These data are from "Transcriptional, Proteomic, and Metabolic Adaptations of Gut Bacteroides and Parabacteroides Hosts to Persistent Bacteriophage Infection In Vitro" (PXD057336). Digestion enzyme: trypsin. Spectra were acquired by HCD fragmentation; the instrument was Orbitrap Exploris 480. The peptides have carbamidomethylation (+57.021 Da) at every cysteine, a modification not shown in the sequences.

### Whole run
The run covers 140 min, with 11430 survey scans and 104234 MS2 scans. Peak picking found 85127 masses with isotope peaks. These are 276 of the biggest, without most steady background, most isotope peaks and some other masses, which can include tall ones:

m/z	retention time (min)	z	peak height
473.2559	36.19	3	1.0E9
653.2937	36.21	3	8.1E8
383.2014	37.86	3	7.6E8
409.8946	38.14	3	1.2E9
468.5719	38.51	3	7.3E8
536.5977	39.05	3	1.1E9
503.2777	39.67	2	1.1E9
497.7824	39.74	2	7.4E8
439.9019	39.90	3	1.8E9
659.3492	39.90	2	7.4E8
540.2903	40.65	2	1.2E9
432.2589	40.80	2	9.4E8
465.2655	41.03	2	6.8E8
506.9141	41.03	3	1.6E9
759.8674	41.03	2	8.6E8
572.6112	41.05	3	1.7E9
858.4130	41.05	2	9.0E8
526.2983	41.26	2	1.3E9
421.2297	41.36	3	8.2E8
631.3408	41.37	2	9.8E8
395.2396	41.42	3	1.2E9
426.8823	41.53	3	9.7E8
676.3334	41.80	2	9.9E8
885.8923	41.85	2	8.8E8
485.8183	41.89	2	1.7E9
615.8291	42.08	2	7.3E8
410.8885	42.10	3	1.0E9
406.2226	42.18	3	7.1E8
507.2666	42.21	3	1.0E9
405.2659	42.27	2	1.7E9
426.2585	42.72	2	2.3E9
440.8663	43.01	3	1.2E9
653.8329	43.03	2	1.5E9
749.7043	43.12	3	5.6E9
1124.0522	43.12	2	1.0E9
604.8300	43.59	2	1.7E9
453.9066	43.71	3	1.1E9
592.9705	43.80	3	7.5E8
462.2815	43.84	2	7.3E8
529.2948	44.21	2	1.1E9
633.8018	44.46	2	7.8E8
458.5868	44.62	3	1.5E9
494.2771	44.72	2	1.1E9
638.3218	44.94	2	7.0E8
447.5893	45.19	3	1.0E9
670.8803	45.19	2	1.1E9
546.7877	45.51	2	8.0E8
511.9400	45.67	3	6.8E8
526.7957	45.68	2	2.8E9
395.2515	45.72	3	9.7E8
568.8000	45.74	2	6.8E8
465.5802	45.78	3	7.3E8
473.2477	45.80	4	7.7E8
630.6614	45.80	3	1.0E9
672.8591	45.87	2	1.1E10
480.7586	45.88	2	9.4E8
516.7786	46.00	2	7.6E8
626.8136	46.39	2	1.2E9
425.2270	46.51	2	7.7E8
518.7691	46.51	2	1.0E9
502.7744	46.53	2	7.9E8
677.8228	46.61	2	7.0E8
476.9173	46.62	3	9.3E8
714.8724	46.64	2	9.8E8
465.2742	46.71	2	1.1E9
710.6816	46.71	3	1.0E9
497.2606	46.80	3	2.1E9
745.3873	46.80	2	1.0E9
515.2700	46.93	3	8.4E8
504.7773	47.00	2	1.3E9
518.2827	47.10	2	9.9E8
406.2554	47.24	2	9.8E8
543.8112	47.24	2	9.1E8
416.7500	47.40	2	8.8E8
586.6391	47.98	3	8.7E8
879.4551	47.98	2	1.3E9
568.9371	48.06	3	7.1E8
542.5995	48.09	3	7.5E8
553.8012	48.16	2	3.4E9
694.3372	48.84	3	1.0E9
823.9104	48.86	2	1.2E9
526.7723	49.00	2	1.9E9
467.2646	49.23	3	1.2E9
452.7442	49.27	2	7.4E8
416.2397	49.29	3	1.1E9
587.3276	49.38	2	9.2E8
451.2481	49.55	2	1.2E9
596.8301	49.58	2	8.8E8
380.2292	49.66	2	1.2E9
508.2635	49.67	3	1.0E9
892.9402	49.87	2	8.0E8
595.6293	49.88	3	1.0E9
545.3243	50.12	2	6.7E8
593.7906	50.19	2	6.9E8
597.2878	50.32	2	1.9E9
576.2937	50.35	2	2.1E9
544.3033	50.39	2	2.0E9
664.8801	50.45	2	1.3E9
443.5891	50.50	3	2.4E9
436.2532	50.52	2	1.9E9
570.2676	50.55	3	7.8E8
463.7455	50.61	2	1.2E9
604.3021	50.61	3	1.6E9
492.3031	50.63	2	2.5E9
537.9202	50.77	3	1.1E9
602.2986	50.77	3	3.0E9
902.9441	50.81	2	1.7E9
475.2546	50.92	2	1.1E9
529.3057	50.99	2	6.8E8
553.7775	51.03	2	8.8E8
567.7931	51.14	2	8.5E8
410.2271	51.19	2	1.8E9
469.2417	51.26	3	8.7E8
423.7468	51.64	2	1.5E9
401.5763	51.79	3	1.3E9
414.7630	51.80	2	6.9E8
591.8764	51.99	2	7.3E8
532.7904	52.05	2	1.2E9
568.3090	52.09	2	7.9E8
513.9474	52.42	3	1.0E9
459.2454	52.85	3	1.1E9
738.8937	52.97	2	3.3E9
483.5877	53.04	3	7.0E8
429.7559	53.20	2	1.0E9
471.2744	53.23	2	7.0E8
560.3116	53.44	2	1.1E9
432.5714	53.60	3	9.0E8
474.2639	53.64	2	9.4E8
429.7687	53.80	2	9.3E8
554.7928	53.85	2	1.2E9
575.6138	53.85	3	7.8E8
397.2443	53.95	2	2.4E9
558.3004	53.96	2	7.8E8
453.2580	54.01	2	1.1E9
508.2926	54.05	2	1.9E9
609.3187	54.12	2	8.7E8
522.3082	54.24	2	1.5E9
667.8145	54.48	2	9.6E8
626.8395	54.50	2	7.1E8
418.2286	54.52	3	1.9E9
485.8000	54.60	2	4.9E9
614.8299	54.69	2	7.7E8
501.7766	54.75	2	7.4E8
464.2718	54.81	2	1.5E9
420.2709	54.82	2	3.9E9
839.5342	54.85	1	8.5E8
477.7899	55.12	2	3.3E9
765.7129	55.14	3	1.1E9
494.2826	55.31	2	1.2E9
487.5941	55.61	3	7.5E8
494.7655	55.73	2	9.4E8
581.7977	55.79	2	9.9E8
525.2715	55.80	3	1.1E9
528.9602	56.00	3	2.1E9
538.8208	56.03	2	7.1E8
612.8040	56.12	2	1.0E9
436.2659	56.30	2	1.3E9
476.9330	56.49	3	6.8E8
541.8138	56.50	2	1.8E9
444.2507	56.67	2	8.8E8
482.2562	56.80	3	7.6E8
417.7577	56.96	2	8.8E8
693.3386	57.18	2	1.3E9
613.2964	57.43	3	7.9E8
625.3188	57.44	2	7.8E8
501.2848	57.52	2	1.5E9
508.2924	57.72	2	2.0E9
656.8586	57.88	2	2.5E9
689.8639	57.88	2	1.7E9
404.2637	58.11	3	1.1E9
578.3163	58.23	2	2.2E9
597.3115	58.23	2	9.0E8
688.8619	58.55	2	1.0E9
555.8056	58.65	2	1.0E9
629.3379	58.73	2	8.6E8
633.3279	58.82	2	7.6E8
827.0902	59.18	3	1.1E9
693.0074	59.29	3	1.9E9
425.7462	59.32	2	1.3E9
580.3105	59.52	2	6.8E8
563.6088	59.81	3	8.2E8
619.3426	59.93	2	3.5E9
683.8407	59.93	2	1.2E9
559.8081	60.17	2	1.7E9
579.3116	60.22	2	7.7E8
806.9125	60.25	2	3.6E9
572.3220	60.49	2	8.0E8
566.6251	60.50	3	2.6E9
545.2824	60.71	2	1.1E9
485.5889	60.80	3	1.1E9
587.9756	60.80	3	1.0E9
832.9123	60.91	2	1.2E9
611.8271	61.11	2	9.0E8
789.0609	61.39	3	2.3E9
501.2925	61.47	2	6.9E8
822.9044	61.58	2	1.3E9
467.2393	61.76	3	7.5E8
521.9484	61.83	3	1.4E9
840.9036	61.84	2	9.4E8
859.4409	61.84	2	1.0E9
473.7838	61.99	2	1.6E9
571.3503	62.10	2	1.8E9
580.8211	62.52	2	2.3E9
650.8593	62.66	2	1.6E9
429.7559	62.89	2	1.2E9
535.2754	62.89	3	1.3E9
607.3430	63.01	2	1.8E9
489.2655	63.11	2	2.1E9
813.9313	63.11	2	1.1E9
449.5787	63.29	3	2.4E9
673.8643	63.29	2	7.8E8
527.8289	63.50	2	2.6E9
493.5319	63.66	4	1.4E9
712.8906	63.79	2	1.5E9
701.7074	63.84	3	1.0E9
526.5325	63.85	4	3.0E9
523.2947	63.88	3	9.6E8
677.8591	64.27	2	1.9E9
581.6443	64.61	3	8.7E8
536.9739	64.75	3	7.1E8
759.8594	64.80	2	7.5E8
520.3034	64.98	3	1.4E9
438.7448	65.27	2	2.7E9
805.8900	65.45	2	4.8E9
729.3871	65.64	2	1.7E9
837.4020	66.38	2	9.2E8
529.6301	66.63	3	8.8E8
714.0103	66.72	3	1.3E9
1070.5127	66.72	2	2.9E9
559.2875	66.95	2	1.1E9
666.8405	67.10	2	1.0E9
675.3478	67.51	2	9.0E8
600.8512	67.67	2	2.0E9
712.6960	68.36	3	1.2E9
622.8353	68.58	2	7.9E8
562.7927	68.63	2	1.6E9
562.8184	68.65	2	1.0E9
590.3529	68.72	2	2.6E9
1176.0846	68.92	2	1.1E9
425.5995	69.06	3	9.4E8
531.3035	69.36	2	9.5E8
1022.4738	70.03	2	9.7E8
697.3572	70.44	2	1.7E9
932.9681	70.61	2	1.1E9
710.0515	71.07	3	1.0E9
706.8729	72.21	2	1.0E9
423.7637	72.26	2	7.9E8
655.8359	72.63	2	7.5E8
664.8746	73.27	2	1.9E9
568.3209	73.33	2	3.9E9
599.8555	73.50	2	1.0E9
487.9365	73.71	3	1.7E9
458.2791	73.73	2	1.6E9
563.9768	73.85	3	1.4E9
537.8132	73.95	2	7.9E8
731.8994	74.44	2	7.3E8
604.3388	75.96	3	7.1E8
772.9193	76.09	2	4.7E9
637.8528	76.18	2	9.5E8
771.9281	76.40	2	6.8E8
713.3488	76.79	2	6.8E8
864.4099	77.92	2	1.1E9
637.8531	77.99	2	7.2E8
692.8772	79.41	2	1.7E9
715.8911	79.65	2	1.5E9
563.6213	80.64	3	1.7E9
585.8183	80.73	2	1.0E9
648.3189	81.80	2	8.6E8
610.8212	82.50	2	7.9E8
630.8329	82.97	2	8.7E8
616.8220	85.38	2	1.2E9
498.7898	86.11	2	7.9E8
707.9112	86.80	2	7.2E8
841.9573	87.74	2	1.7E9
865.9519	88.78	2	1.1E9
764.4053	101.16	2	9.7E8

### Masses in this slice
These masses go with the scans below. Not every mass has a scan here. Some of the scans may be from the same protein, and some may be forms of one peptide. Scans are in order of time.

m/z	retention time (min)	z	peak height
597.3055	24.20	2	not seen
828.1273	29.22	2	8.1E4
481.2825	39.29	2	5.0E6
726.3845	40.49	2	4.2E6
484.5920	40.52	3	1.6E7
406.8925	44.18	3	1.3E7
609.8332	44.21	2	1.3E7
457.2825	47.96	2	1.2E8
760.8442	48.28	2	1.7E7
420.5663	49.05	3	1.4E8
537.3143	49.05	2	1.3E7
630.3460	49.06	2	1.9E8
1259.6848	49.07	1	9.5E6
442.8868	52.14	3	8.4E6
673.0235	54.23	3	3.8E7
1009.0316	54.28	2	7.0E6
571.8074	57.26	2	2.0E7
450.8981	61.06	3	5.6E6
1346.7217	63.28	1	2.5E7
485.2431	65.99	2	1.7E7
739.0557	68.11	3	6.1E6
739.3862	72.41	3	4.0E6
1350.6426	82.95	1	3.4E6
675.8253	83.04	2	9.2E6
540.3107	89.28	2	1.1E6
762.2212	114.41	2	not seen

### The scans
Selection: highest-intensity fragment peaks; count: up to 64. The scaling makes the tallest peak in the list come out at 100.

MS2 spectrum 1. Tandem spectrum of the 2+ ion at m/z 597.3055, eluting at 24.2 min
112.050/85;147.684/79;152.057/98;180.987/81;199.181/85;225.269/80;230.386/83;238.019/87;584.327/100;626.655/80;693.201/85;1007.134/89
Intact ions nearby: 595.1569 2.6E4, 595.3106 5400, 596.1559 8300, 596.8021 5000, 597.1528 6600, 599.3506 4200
Peptide call: EELLVSDNFK - tentative
From: Uncharacterized protein (GA398_21295, A0A7J5PQ14, Bacteroides xylanisolvens), if the peptide is right
Peak annotations:
584.327 b5

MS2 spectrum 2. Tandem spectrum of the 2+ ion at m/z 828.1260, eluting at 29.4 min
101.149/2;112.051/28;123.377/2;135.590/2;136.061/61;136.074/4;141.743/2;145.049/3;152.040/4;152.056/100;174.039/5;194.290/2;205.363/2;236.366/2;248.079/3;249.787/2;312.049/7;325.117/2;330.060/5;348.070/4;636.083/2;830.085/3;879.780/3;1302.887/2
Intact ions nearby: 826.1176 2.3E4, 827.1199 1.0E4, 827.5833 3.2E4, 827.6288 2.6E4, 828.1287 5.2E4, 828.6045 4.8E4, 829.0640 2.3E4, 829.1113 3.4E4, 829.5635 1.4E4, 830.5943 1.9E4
Peptide call: unassigned

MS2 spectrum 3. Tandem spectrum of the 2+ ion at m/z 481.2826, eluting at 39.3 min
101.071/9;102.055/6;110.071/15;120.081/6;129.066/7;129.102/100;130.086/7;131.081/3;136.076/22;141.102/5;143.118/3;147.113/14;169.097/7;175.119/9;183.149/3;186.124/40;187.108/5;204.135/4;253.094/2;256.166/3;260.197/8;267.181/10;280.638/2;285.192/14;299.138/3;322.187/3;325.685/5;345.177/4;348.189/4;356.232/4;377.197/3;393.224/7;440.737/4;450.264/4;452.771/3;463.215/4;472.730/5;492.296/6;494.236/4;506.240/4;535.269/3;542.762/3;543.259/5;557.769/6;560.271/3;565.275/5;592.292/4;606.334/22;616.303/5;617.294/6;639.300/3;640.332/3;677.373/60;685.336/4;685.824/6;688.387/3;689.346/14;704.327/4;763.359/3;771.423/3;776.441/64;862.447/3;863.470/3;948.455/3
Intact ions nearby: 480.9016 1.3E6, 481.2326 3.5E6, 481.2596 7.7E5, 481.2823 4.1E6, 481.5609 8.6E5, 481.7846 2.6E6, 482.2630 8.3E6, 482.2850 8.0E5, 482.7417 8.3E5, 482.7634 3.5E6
Peptide call: GKVANVAFR - confident
From: Diaminopimelate decarboxylase (lysA, A0AAQ0LU00, Bacteroides intestinalis)
Peak annotations:
120.081 imm F
169.097 b2-NH3
175.119 y1
186.124 b2
267.181 b3-H2O
285.192 b3
322.187 y2
356.232 b4
393.224 y3
452.771 y8++
492.296 y4
606.334 y5
677.373 y6
776.441 y7

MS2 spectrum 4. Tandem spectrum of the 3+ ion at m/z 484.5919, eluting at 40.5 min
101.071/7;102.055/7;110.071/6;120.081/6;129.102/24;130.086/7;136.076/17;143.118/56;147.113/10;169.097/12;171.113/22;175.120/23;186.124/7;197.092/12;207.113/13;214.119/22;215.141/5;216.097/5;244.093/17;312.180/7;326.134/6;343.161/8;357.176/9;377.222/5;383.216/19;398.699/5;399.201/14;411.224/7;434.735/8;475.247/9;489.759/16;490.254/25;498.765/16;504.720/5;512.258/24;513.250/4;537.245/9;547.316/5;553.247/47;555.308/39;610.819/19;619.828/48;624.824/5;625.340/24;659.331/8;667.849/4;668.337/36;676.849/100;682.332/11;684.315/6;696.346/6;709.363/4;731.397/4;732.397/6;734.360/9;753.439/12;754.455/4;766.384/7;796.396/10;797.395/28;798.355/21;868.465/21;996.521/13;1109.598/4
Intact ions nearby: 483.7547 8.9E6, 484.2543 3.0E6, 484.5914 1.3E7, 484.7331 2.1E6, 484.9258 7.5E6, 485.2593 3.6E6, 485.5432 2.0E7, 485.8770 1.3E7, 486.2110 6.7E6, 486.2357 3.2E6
Peptide call: VNELQDKLEAHR - confident
From: Diaminopimelate decarboxylase (lysA, A0AAQ0LU00, Bacteroides intestinalis)
Peak annotations:
101.071 imm Q
102.055 imm E
110.071 imm H
175.120 y1
186.124 a2
197.092 b2-NH3
214.119 b2
216.097 int. NE-CO
244.093 int. NE
312.180 y2
326.134 b3-NH3
343.161 b3
357.176 int. NEL
377.222 y6++
383.216 y3
434.735 y7++
489.759 y8-H2O++
490.254 y8-NH3++
498.765 y8++
512.258 y4
555.308 y9++
610.819 y10-H2O++
619.828 y10++
625.340 y5
667.849 y11-H2O++
668.337 y11-NH3++
676.849 y11++
753.439 y6
868.465 y7
996.521 y8
1109.598 y9

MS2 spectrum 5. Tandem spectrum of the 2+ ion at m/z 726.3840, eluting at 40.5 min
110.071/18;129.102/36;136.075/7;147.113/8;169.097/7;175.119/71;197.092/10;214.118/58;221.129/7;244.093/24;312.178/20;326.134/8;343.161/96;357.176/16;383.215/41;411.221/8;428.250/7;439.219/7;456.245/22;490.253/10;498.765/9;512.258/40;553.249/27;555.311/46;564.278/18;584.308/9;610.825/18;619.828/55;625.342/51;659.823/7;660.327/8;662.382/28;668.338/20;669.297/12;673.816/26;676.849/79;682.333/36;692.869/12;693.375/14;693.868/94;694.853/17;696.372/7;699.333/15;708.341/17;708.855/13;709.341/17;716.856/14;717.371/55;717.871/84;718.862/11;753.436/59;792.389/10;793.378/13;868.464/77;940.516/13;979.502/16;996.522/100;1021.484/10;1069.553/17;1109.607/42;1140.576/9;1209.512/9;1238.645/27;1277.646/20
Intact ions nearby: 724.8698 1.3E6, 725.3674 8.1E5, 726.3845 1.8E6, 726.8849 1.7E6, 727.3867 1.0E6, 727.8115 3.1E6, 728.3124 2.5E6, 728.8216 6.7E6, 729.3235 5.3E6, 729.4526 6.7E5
The same neutral mass as scan 4, in a different charge state and at about the same time. The peaks in common include that scan's y6, y7, y8, y8++, y9, y9++, y10++ and y11++.
Peptide call: VNELQDKLEAHR - confident
From: Diaminopimelate decarboxylase (lysA, A0AAQ0LU00, Bacteroides intestinalis)
Peak annotations:
110.071 imm H
175.119 y1
197.092 b2-NH3
214.118 b2
244.093 int. NE
312.178 y2
326.134 b3-NH3
343.161 b3
357.176 int. NEL
383.215 y3
428.250 a4
439.219 b4-NH3
456.245 b4
490.253 y8-NH3++
498.765 y8++
512.258 y4
555.311 y9++
584.308 b5
610.825 y10-H2O++
619.828 y10++
625.342 y5
668.338 y11-NH3++
676.849 y11++
699.333 b6
717.871 precursor-NH3++
753.436 y6
868.464 y7
940.516 b8
979.502 y8-NH3
996.522 y8
1069.553 b9
1109.607 y9
1238.645 y10
1277.646 b11

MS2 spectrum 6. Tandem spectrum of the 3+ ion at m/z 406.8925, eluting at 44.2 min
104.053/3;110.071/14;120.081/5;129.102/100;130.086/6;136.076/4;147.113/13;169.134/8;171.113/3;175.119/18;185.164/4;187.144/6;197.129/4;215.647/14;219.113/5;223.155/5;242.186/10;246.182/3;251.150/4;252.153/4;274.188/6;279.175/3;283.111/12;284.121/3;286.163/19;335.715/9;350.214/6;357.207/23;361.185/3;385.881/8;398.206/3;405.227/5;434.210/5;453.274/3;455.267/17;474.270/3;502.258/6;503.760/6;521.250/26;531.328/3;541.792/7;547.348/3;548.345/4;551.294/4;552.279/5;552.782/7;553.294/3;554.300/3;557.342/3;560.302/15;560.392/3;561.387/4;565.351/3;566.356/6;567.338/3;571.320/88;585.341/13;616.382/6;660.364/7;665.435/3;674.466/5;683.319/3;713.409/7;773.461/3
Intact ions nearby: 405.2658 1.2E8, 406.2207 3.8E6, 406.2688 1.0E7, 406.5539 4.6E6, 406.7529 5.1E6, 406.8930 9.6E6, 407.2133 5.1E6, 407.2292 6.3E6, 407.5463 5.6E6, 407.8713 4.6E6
Peptide call: VLRDTLSCVR - confident
From: Diaminopimelate decarboxylase (lysA, A0AAQ0LU00, Bacteroides intestinalis)
Peak annotations:
175.119 y1
185.164 a2
274.188 y2
503.760 y8++
521.250 y4
551.294 y9-H2O++
557.342 a5
560.302 y9++
585.341 b5

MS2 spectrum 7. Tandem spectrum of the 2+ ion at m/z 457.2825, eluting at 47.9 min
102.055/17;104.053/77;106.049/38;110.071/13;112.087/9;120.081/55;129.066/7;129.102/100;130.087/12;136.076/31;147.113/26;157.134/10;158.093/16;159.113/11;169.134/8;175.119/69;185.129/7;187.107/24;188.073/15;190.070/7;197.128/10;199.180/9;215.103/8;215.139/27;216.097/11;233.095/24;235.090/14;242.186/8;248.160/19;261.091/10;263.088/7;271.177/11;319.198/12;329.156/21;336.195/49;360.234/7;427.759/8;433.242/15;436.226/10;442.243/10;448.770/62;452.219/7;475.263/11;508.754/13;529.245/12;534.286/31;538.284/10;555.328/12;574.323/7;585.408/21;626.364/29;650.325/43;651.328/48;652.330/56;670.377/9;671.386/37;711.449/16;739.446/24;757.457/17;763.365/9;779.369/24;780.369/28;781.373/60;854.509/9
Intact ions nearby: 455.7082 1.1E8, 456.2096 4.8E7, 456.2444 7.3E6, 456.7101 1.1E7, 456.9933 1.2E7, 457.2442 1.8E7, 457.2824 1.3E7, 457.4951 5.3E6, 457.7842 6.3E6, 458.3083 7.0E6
Peptide call: RGDLIALR - confident
From: Diaminopimelate decarboxylase (lysA, A0AAQ0LU00, Bacteroides intestinalis)
Peak annotations:
112.087 imm R-NH3
158.093 y1-NH3
175.119 y1
271.177 y2-NH3
329.156 b3
442.243 b4
448.770 precursor-NH3++
555.328 b5
585.408 y5
626.364 b6
711.449 a7
739.446 b7
757.457 y7

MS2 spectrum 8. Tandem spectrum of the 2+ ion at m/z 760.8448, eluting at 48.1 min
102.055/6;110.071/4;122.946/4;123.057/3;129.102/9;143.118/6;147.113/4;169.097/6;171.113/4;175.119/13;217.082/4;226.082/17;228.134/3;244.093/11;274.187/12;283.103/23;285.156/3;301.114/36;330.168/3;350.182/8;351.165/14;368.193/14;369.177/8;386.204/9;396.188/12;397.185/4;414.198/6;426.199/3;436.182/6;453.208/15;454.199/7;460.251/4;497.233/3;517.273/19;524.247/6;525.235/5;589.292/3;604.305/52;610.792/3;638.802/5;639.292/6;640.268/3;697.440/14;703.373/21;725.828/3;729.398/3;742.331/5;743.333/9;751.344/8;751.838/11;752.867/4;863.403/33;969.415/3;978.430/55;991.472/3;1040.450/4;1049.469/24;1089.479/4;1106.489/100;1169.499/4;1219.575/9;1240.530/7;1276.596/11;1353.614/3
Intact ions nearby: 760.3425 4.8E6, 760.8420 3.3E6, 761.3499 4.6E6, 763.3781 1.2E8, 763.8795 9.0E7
Peptide call: ENGLGADCVSGGEVR with an M+1 precursor - confident
From: Diaminopimelate decarboxylase (lysA, A0AAQ0LU00, Bacteroides intestinalis)
Peak annotations:
102.055 a1
143.118 int. GL-CO
171.113 int. GL
175.119 y1
226.082 b2-H2O
228.134 int. GLG
244.093 b2
274.187 y2
283.103 b3-H2O
285.156 int. NGL
301.114 b3
386.204 y3-NH3
396.188 b4-H2O
414.198 b4
453.208 b5-H2O
460.251 y4
517.273 y5
524.247 b6-H2O
525.235 y10++
604.305 y6
638.802 y13++
703.373 y7
751.344 precursor-H2O++
863.403 y8
978.430 y9
1049.469 y10
1106.489 y11
1219.575 y12
1276.596 y13

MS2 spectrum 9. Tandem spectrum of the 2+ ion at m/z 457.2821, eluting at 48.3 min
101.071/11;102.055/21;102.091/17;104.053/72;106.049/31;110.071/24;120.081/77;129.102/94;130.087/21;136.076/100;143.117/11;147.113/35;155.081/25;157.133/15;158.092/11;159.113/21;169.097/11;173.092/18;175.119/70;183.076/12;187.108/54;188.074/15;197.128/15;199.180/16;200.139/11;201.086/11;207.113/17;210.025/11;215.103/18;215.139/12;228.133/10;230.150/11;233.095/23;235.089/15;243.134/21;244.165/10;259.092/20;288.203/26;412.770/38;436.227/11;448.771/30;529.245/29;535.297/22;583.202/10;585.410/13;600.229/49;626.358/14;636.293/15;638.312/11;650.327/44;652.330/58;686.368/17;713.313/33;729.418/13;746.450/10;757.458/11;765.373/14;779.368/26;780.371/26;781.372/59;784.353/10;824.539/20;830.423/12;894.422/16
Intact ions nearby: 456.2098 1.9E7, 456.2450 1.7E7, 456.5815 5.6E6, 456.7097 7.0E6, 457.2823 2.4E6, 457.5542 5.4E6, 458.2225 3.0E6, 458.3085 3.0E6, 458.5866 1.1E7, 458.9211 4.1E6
Same precursor as scan 7 and at about the same time. The peaks in common include that scan's b6, y1, y5 and y7.
Peptide call: RGDLIALR - fairly confident
From: Diaminopimelate decarboxylase (lysA, A0AAQ0LU00, Bacteroides intestinalis)
Peak annotations:
158.092 y1-NH3
175.119 y1
288.203 y2
448.771 precursor-NH3++
585.410 y5
626.358 b6
757.458 y7
Likely co-fragmented peptide: MEDVNFR, charge 2, m/z 455.71; its peaks: y3 436.227, y4 535.297, y5 650.327, y6 779.368

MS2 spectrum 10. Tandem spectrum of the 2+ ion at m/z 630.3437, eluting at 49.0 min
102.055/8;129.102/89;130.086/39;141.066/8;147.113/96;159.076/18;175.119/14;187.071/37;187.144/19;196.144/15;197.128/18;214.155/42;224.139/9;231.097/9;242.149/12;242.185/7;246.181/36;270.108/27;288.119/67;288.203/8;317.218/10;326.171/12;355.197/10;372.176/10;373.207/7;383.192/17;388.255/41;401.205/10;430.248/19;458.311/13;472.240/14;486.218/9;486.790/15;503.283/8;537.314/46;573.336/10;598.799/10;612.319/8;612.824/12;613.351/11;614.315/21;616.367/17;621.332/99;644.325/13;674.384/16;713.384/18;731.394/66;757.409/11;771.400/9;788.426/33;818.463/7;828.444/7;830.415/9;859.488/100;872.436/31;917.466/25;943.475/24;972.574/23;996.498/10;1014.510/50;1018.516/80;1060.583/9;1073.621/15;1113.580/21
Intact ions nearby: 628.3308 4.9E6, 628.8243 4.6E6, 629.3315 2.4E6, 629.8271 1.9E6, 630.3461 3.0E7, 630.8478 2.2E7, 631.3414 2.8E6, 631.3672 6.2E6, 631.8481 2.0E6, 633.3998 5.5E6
Peptide call: GETIKDLDAAVK - confident
From: DUF4369 domain-containing protein (EAJ06_00860, A0A415AEL4, Bacteroides intestinalis)
Peak annotations:
102.055 imm E
129.102 y1-H2O
130.086 y1-NH3
147.113 y1
159.076 a2
187.071 b2
231.097 int. ET
242.185 int. IK
246.181 y2
270.108 b3-H2O
288.119 b3
317.218 y3
373.207 a4
383.192 b4-H2O
388.255 y4
401.205 b4
430.248 y8++
472.240 b9++
486.790 y9++
503.283 y5
537.314 y10++
616.367 y6
644.325 b6
713.384 y7-H2O
731.394 y7
757.409 b7
859.488 y8
872.436 b8
943.475 b9
972.574 y9
996.498 b10-H2O
1014.510 b10
1073.621 y10
1113.580 b11
Likely co-fragmented peptide: QITENTDAVIR, charge 2, m/z 630.33; its peaks: y1 175.119, b2 242.149, y2 288.203, y4 458.311, y5 573.336, y6 674.384, y7 788.426, y8 917.466, y9 1018.516

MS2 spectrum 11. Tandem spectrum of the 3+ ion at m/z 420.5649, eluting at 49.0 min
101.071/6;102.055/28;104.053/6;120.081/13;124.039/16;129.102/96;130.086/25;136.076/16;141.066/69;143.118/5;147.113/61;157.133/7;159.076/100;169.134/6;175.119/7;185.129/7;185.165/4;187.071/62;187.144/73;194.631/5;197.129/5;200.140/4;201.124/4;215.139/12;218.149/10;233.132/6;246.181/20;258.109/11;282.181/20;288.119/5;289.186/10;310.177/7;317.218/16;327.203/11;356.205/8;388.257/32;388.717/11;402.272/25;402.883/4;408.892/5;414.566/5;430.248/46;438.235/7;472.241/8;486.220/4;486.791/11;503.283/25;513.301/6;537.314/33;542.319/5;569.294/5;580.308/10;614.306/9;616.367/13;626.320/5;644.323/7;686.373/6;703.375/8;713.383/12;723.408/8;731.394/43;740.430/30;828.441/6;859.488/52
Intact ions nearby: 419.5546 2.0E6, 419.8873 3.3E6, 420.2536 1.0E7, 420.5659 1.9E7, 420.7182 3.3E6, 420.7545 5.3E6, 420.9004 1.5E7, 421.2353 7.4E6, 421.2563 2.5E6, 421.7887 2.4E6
The same neutral mass as scan 10, in a different charge state and at about the same time. The peaks in common include that scan's y4, y5, y6, y7, y8, y8++, y9++ and y10++.
Peptide call: GETIKDLDAAVK - confident
From: DUF4369 domain-containing protein (EAJ06_00860, A0A415AEL4, Bacteroides intestinalis)
Peak annotations:
102.055 imm E
129.102 y1-H2O
130.086 y1-NH3
147.113 y1
159.076 a2
187.071 b2
187.144 int. TI-CO
194.631 y4++
197.129 int. TI-H2O
215.139 int. TI
246.181 y2
258.109 int. DAA
288.119 b3
317.218 y3
388.257 y4
414.566 precursor-H2O+++
430.248 y8++
472.241 b9++
486.791 y9++
503.283 y5
537.314 y10++
616.367 y6
626.320 b6-H2O
644.323 b6
713.383 y7-H2O
731.394 y7
859.488 y8

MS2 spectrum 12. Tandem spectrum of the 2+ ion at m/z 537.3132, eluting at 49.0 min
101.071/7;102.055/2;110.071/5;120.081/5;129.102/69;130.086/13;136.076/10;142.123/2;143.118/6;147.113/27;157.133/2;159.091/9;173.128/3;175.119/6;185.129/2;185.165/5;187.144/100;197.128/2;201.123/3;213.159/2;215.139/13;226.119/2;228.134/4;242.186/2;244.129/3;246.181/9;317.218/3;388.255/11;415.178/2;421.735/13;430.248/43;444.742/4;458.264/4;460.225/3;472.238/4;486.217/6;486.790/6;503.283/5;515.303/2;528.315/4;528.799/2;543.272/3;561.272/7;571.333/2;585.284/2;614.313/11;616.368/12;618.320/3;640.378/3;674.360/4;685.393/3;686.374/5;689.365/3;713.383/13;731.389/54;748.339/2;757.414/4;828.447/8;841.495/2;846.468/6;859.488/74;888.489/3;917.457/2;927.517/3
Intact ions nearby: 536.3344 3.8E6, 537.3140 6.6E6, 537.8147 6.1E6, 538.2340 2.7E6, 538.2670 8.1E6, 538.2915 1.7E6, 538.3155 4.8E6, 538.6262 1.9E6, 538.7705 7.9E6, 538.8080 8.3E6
Relative to scan 10, the neutral mass is about 186.06 Da lighter. The two peak together, so the shorter may have broken off the longer in the ion source. The peaks in common include scan 10's y3, y4, y5, y6, y7, y8, y8++ and y9++. Moved by the same mass: scan 10's b4 to 215.139 (b2 here), b6 to 458.264 (b4 here), b8 to 686.374 (b6 here), b9 to 757.414 (b7 here), b10 to 828.447 (b8 here).
Peptide call: TIKDLDAAVK - confident
From: DUF4369 domain-containing protein (EAJ06_00860, A0A415AEL4, Bacteroides intestinalis)
Peak annotations:
129.102 y1-H2O
130.086 y1-NH3
147.113 y1
187.144 a2
197.128 b2-H2O
215.139 b2
242.186 int. IK
244.129 int. KD
246.181 y2
317.218 y3
388.255 y4
421.735 y8-NH3++
430.248 y8++
458.264 b4
472.238 int. KDLD
486.790 y9++
503.283 y5
528.799 precursor-NH3++
616.368 y6
686.374 b6
713.383 y7-H2O
731.389 y7
757.414 b7
828.447 b8
859.488 y8
927.517 b9

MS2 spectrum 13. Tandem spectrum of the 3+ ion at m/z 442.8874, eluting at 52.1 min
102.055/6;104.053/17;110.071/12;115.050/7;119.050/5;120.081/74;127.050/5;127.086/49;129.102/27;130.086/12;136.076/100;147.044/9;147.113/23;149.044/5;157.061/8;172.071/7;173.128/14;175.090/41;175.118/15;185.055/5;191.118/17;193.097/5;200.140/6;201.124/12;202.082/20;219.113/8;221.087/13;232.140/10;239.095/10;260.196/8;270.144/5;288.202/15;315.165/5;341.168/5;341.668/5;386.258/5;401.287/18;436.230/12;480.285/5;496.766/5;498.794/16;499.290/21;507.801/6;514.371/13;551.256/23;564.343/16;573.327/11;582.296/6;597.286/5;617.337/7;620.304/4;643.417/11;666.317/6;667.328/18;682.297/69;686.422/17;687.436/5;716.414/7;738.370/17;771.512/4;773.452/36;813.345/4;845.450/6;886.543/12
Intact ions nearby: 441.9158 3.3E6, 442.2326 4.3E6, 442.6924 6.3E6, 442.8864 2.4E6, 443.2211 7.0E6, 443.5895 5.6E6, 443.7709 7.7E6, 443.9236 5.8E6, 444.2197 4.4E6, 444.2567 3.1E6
Peptide call: YGNFEVHYAVK - confident
From: Diaminopimelate decarboxylase (lysA, A0AAQ0LU00, Bacteroides intestinalis)
Peak annotations:
102.055 imm E
110.071 imm H
120.081 imm F
129.102 y1-H2O
130.086 y1-NH3
136.076 imm Y
147.113 y1
193.097 a2
480.285 y4
496.766 y8++
582.296 y10++
617.337 y5
716.414 y6
845.450 y7
Likely co-fragmented peptide: SNIQDKELILR, charge 3, m/z 443.59; its peaks: y1 175.118, b2 202.082, y2 288.202, b3 315.165, y3 401.287, y4 514.371, y5 643.417, y6 771.512

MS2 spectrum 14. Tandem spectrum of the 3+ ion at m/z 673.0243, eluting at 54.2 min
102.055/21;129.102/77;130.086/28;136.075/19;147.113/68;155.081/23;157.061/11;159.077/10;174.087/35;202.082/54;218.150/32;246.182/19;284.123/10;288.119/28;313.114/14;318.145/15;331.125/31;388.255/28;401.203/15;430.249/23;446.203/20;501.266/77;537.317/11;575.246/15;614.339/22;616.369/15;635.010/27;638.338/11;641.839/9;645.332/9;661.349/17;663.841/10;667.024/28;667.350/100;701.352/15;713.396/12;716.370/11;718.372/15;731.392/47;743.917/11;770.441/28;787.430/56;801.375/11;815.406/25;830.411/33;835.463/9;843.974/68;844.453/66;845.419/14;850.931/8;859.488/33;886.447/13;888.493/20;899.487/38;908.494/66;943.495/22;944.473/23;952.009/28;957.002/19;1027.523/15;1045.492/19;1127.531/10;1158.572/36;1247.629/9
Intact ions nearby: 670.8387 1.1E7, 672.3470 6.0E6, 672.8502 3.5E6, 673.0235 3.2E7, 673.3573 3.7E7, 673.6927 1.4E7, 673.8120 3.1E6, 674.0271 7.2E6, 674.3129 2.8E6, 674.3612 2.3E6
Against scan 11, this peptide measures about 757.38 Da heavier. The peaks in common include that scan's y1, y2, y4, y6, y7, y8, y8++ and y10++. Shifted by that mass, divided by the ion's charge: that scan's b3 to 1045.492 (b10 here), b9++ to 850.931 (b16++ here).
Peptide call: NSELSARGETIKDLDAAVK - confident
From: DUF4369 domain-containing protein (EAJ06_00860, A0A415AEL4, Bacteroides intestinalis)
Peak annotations:
102.055 imm E
129.102 y1-H2O
130.086 y1-NH3
147.113 y1
174.087 a2
202.082 b2
246.182 y2
313.114 b3-H2O
331.125 b3
388.255 y4
430.249 y8++
537.317 y10++
616.369 y6
635.010 y18+++
667.024 precursor-H2O+++
667.350 precursor-NH3+++
701.352 b13++
731.392 y7
743.917 y14++
787.430 y15++
815.406 b8
835.463 y16-NH3++
843.974 y16++
850.931 b16++
859.488 y8
886.447 b17++
899.487 y17-H2O++
908.494 y17++
943.495 y18-NH3++
952.009 y18++
1045.492 b10
1158.572 b11
Likely co-fragmented peptide: TGEIINADINQR, charge 2, m/z 672.35; its peaks: b2 159.077, b3 288.119, b4 401.203, y5 645.332, y6 716.370, y7 830.411

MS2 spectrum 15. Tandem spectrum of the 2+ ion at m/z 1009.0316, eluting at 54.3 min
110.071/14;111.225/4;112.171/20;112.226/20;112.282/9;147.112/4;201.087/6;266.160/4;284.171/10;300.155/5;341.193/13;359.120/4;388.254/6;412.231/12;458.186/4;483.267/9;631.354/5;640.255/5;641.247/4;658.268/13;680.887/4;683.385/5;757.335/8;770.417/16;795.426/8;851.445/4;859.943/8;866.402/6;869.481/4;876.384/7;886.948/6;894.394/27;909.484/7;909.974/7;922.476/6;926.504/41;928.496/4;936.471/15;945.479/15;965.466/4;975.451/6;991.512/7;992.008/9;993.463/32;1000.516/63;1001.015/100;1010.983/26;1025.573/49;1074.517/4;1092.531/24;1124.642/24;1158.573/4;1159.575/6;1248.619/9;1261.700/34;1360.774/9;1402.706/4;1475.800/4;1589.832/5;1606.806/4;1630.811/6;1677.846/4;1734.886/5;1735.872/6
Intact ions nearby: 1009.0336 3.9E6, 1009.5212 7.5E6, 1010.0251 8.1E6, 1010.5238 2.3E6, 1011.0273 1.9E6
Same neutral mass as scan 14, at another charge and at about the same time. Shared peaks include that scan's b11, y1 and y4.
Peptide call: NSELSARGETIKDLDAAVK - tentative
From: DUF4369 domain-containing protein (EAJ06_00860, A0A415AEL4, Bacteroides intestinalis), if the peptide is right
Peak annotations:
147.112 y1
388.254 y4
1000.516 precursor-NH3++
1001.015 precursor-NH3++ isotope
1158.573 b11
Likely co-fragmented peptide: EAVENDVHVVGVSSLAAGHK, charge 2, m/z 1009.52; its peaks: b2 201.087, y2 284.171, b3 300.155, y3 341.193, y4 412.231, y5 483.267, b6 658.268, y7 683.385, b7 757.335, y8 770.417, y9 869.481, b8 894.394, y10 926.504, b9 993.463, y11 1025.573, b10 1092.531, y12 1124.642, b12 1248.619, y13 1261.700, y14 1360.774, y15 1475.800, y16 1589.832, b16 1606.806, b17 1677.846

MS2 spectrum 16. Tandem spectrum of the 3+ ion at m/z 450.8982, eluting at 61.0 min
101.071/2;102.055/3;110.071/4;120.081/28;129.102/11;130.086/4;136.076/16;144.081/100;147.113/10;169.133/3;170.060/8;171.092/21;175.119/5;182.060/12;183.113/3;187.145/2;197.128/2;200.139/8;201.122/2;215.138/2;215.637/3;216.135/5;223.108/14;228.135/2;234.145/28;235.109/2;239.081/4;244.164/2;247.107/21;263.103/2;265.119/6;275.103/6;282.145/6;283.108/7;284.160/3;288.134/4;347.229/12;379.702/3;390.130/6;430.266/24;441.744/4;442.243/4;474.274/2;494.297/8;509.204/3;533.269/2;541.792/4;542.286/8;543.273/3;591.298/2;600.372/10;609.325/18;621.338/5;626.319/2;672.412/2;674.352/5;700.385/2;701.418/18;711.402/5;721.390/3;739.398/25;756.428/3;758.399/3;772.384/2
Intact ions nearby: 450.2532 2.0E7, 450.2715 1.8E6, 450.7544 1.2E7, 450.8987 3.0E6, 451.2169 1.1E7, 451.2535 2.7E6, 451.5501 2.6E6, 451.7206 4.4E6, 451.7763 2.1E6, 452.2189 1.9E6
Peptide call: SYQTLHFELGR - fairly confident
From: Diaminopimelate decarboxylase (lysA, A0AAQ0LU00, Bacteroides intestinalis)
Peak annotations:
101.071 imm Q
102.055 imm E
110.071 imm H
120.081 imm F
136.076 imm Y
175.119 y1
223.108 a2
379.702 y6++
474.274 y4
541.792 y9-H2O++
542.286 y9-NH3++
621.338 y5
758.399 y6

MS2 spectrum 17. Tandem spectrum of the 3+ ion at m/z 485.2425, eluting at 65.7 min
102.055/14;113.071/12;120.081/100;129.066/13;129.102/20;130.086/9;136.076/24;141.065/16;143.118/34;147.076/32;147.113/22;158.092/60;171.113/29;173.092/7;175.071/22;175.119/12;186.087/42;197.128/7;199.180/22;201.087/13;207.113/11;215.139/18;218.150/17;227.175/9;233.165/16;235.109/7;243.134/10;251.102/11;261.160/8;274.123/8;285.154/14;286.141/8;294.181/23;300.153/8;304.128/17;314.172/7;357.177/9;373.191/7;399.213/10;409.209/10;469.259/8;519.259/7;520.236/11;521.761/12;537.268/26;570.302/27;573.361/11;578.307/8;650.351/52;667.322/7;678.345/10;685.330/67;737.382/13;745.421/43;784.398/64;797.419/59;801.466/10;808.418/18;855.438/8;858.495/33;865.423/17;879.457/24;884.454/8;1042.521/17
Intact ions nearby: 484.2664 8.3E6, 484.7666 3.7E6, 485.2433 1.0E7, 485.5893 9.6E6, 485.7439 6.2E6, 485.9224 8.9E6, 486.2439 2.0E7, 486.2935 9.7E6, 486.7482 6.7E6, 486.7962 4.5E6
Peptide call: no confident match
Some peaks fit a peptide that may have been co-isolated: NAVDTFFR, charge 2, m/z 485.24; its peaks: y1 175.119, b2 186.087, b3 285.154, y3 469.259, y4 570.302, y5 685.330, y6 784.398, y7 855.438

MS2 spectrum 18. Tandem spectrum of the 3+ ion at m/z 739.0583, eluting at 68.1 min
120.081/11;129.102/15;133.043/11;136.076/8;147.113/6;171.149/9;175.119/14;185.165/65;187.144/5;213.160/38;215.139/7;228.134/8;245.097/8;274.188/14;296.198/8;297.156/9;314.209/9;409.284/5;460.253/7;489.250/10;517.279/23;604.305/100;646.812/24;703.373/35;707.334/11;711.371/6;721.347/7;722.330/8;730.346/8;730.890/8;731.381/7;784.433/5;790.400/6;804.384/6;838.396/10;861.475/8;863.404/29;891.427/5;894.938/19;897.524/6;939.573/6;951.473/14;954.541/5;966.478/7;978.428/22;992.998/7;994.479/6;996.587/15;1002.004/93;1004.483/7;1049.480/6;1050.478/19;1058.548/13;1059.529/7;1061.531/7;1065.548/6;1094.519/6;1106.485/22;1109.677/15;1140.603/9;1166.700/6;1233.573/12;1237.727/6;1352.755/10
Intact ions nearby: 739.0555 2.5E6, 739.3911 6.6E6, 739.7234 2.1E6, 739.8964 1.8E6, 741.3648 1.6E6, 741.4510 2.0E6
Peptide call: VLTIIRENGLGADCVSGGEVR - confident
From: Diaminopimelate decarboxylase (lysA, A0AAQ0LU00, Bacteroides intestinalis)
Peak annotations:
133.043 imm C(cam)
175.119 y1
185.165 a2
187.144 int. LT-CO
213.160 b2
215.139 int. LT
228.134 int. GLG
274.188 y2
296.198 b3-H2O
314.209 b3
409.284 b4-H2O
460.253 y4
517.279 y5
604.305 y6
703.373 y7
838.396 y16++
863.404 y8
894.938 y17++
939.573 b8
951.473 y18++
978.428 y9
992.998 y19-H2O++
996.587 b9
1002.004 y19++
1049.480 y10
1058.548 y20++
1106.485 y11
1109.677 b10
1166.700 b11
1237.727 b12
1352.755 b13

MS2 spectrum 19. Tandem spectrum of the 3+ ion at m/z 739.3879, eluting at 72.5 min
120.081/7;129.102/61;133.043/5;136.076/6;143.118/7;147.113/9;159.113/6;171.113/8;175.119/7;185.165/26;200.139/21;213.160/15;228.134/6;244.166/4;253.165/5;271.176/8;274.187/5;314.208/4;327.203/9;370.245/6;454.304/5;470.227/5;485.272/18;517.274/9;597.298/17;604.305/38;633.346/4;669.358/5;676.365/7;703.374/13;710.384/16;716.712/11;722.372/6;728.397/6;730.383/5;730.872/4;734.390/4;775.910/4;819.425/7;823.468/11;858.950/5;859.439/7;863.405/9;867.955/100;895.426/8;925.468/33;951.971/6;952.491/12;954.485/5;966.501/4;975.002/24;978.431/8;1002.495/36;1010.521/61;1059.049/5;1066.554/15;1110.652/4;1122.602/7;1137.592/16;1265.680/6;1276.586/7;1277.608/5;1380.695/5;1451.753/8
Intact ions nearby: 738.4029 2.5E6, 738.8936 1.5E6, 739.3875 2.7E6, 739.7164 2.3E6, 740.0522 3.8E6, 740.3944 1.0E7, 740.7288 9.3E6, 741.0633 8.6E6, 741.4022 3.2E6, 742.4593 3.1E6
Against scan 18, this peptide measures about 0.99 Da heavier. Shared peaks include that scan's b3, y1, y2, y5, y6, y7, y8 and y9. Moved by the same mass, divided by the ion's charge: that scan's b10 to 1110.652, y17++ to 895.426, y18++ to 951.971, y19++ to 1002.495.
Peptide call: VLTIIREN(deam)GLGADCVSGGEVR - fairly confident
From: Diaminopimelate decarboxylase (lysA, A0AAQ0LU00, Bacteroides intestinalis)
Peak annotations:
133.043 imm C(cam)
175.119 y1
185.165 a2
213.160 b2
228.134 int. GLG
274.187 y2
314.208 b3
517.274 y5
604.305 y6
703.374 y7
863.405 y8
895.426 y17++
951.971 y18++
978.431 y9
1002.495 y19++
1110.652 b10
1276.586 y13

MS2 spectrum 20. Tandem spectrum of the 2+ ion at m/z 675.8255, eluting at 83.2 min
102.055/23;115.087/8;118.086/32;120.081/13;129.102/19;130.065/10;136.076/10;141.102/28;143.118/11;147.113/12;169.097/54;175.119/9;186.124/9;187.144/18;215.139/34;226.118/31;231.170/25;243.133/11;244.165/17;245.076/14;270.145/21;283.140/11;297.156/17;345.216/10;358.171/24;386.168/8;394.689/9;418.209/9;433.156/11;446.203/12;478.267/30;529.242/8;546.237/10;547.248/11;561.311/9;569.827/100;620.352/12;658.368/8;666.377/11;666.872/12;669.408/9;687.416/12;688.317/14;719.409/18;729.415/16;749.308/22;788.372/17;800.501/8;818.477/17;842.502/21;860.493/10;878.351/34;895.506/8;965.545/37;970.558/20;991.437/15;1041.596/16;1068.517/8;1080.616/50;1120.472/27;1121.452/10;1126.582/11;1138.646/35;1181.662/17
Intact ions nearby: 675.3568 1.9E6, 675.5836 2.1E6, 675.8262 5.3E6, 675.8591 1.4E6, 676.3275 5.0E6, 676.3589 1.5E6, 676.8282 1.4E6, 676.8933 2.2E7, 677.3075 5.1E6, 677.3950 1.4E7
Peptide call: ELPQGYTSDELV - fairly confident
From: Diaminopimelate decarboxylase (lysA, A0AAQ0LU00, Bacteroides intestinalis)
Peak annotations:
102.055 a1
118.086 y1
136.076 imm Y
215.139 a2
231.170 y2
243.133 b2
991.437 b9
1120.472 b10

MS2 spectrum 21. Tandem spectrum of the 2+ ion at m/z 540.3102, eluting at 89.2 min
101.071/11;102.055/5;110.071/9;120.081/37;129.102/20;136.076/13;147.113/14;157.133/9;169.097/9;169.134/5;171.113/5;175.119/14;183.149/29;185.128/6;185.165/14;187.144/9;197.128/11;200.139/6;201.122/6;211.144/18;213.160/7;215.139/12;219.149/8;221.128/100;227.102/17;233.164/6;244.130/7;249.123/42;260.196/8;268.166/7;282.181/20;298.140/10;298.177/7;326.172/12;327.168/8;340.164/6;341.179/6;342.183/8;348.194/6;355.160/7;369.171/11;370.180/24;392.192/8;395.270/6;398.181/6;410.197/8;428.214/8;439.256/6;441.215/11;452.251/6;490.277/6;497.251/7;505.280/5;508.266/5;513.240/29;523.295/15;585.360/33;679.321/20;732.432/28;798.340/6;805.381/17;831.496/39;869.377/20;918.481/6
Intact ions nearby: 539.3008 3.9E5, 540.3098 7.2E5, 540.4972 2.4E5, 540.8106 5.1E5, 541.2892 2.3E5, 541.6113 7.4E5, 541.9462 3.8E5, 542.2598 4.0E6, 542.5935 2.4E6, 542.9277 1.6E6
Peptide call: TFVFPEVLK - confident
From: Uncharacterized protein (BILFYP9_01626, A0A6N2TQD8, Bacteroides intestinalis)
Peak annotations:
102.055 imm E
120.081 imm F
129.102 y1-H2O
147.113 y1
221.128 a2
249.123 b2
260.196 y2
326.172 int. PEV
348.194 b3
439.256 int. PEVL
585.360 y5
732.432 y6
831.496 y7

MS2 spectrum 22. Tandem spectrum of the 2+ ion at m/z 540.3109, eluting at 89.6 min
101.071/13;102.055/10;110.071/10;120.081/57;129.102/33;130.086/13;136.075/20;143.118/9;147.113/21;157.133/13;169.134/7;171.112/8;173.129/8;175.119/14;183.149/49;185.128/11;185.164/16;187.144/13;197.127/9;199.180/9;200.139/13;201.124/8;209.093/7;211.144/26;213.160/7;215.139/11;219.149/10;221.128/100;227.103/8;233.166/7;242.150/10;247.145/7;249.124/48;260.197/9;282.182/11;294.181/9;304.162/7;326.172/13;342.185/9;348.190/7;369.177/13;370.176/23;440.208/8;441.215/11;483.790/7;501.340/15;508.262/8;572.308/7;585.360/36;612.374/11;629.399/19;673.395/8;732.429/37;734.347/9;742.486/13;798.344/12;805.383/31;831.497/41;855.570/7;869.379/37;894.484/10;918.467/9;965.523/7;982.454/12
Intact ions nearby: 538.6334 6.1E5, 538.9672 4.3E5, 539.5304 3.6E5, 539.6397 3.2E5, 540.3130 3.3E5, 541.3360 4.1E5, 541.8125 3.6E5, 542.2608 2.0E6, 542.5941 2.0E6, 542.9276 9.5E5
The same precursor as scan 21 and at about the same time. Shared peaks include scan 21's b2, b3, y1, y2, y5, y6 and y7.
Peptide call: TFVFPEVLK - confident
From: Uncharacterized protein (BILFYP9_01626, A0A6N2TQD8, Bacteroides intestinalis)
Peak annotations:
102.055 imm E
120.081 imm F
129.102 y1-H2O
130.086 y1-NH3
147.113 y1
221.128 a2
249.124 b2
260.197 y2
326.172 int. PEV
348.190 b3
585.360 y5
732.429 y6
831.497 y7

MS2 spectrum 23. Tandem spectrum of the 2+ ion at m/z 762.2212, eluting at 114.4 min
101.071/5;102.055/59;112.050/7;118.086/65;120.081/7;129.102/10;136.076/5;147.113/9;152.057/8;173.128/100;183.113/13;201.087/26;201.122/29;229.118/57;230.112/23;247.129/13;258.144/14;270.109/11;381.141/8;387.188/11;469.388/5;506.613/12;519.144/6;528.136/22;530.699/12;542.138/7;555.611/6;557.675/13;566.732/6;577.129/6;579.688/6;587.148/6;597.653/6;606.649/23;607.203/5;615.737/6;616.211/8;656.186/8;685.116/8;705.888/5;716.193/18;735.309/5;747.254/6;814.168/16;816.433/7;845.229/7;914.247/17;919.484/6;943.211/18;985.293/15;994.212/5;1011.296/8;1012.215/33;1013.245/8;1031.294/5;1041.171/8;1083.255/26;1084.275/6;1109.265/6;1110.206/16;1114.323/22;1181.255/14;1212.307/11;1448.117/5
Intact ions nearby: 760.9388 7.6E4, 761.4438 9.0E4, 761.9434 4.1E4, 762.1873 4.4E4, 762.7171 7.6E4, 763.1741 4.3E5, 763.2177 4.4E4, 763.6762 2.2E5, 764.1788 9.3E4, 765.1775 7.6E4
Peptide call: unknown

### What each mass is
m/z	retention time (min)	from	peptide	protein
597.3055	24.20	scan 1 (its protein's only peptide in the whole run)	EELLVSDNFK (uncertain)	Uncharacterized protein (A0A7J5PQ14), if the peptide is right (rests on one peptide)
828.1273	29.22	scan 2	not assigned	-
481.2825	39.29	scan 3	GKVANVAFR	lysA
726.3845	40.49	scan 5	VNELQDKLEAHR	lysA
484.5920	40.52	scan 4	VNELQDKLEAHR	lysA
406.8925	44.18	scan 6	VLRDTLSCVR	lysA
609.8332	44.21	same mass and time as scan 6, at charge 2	VLRDTLSCVR	lysA
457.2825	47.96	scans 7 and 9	RGDLIALR	lysA
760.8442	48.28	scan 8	ENGLGADCVSGGEVR with an M+1 precursor	lysA
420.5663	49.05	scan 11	GETIKDLDAAVK	DUF4369 domain-containing protein (A0A415AEL4)
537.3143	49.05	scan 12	TIKDLDAAVK	DUF4369 domain-containing protein (A0A415AEL4)
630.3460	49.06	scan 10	GETIKDLDAAVK	DUF4369 domain-containing protein (A0A415AEL4)
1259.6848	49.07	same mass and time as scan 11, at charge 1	GETIKDLDAAVK	DUF4369 domain-containing protein (A0A415AEL4)
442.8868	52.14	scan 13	YGNFEVHYAVK	lysA
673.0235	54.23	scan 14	NSELSARGETIKDLDAAVK	DUF4369 domain-containing protein (A0A415AEL4)
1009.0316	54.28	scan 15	NSELSARGETIKDLDAAVK (uncertain)	DUF4369 domain-containing protein (A0A415AEL4), if the peptide is right
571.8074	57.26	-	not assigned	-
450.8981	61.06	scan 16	SYQTLHFELGR	lysA
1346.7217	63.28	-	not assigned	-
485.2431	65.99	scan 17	not assigned	-
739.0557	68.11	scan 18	VLTIIRENGLGADCVSGGEVR	lysA
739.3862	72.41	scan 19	VLTIIREN(deam)GLGADCVSGGEVR	lysA
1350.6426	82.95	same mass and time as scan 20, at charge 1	ELPQGYTSDELV	lysA
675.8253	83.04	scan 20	ELPQGYTSDELV	lysA
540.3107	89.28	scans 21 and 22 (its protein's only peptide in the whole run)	TFVFPEVLK	Uncharacterized protein (A0A6N2TQD8) (rests on one peptide)
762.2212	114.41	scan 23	not assigned	-

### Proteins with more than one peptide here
- Scans 3, 4, 5, 6, 7, 8, 9, 13, 16, 18, 19 and 20: 9 peptides of Diaminopimelate decarboxylase (lysA, A0AAQ0LU00, Bacteroides intestinalis). These scans cover residues 24-33, 39-49, 56-76, 130-138, 206-217, 259-269, 351-358 and 375-386 of its 386 residues.
- Scans 10, 11, 12 and 14: 3 peptides of DUF4369 domain-containing protein (EAJ06_00860, A0A415AEL4, Bacteroides intestinalis). These scans cover residues 362-380 of its 383 residues. Scan 15 may belong here too.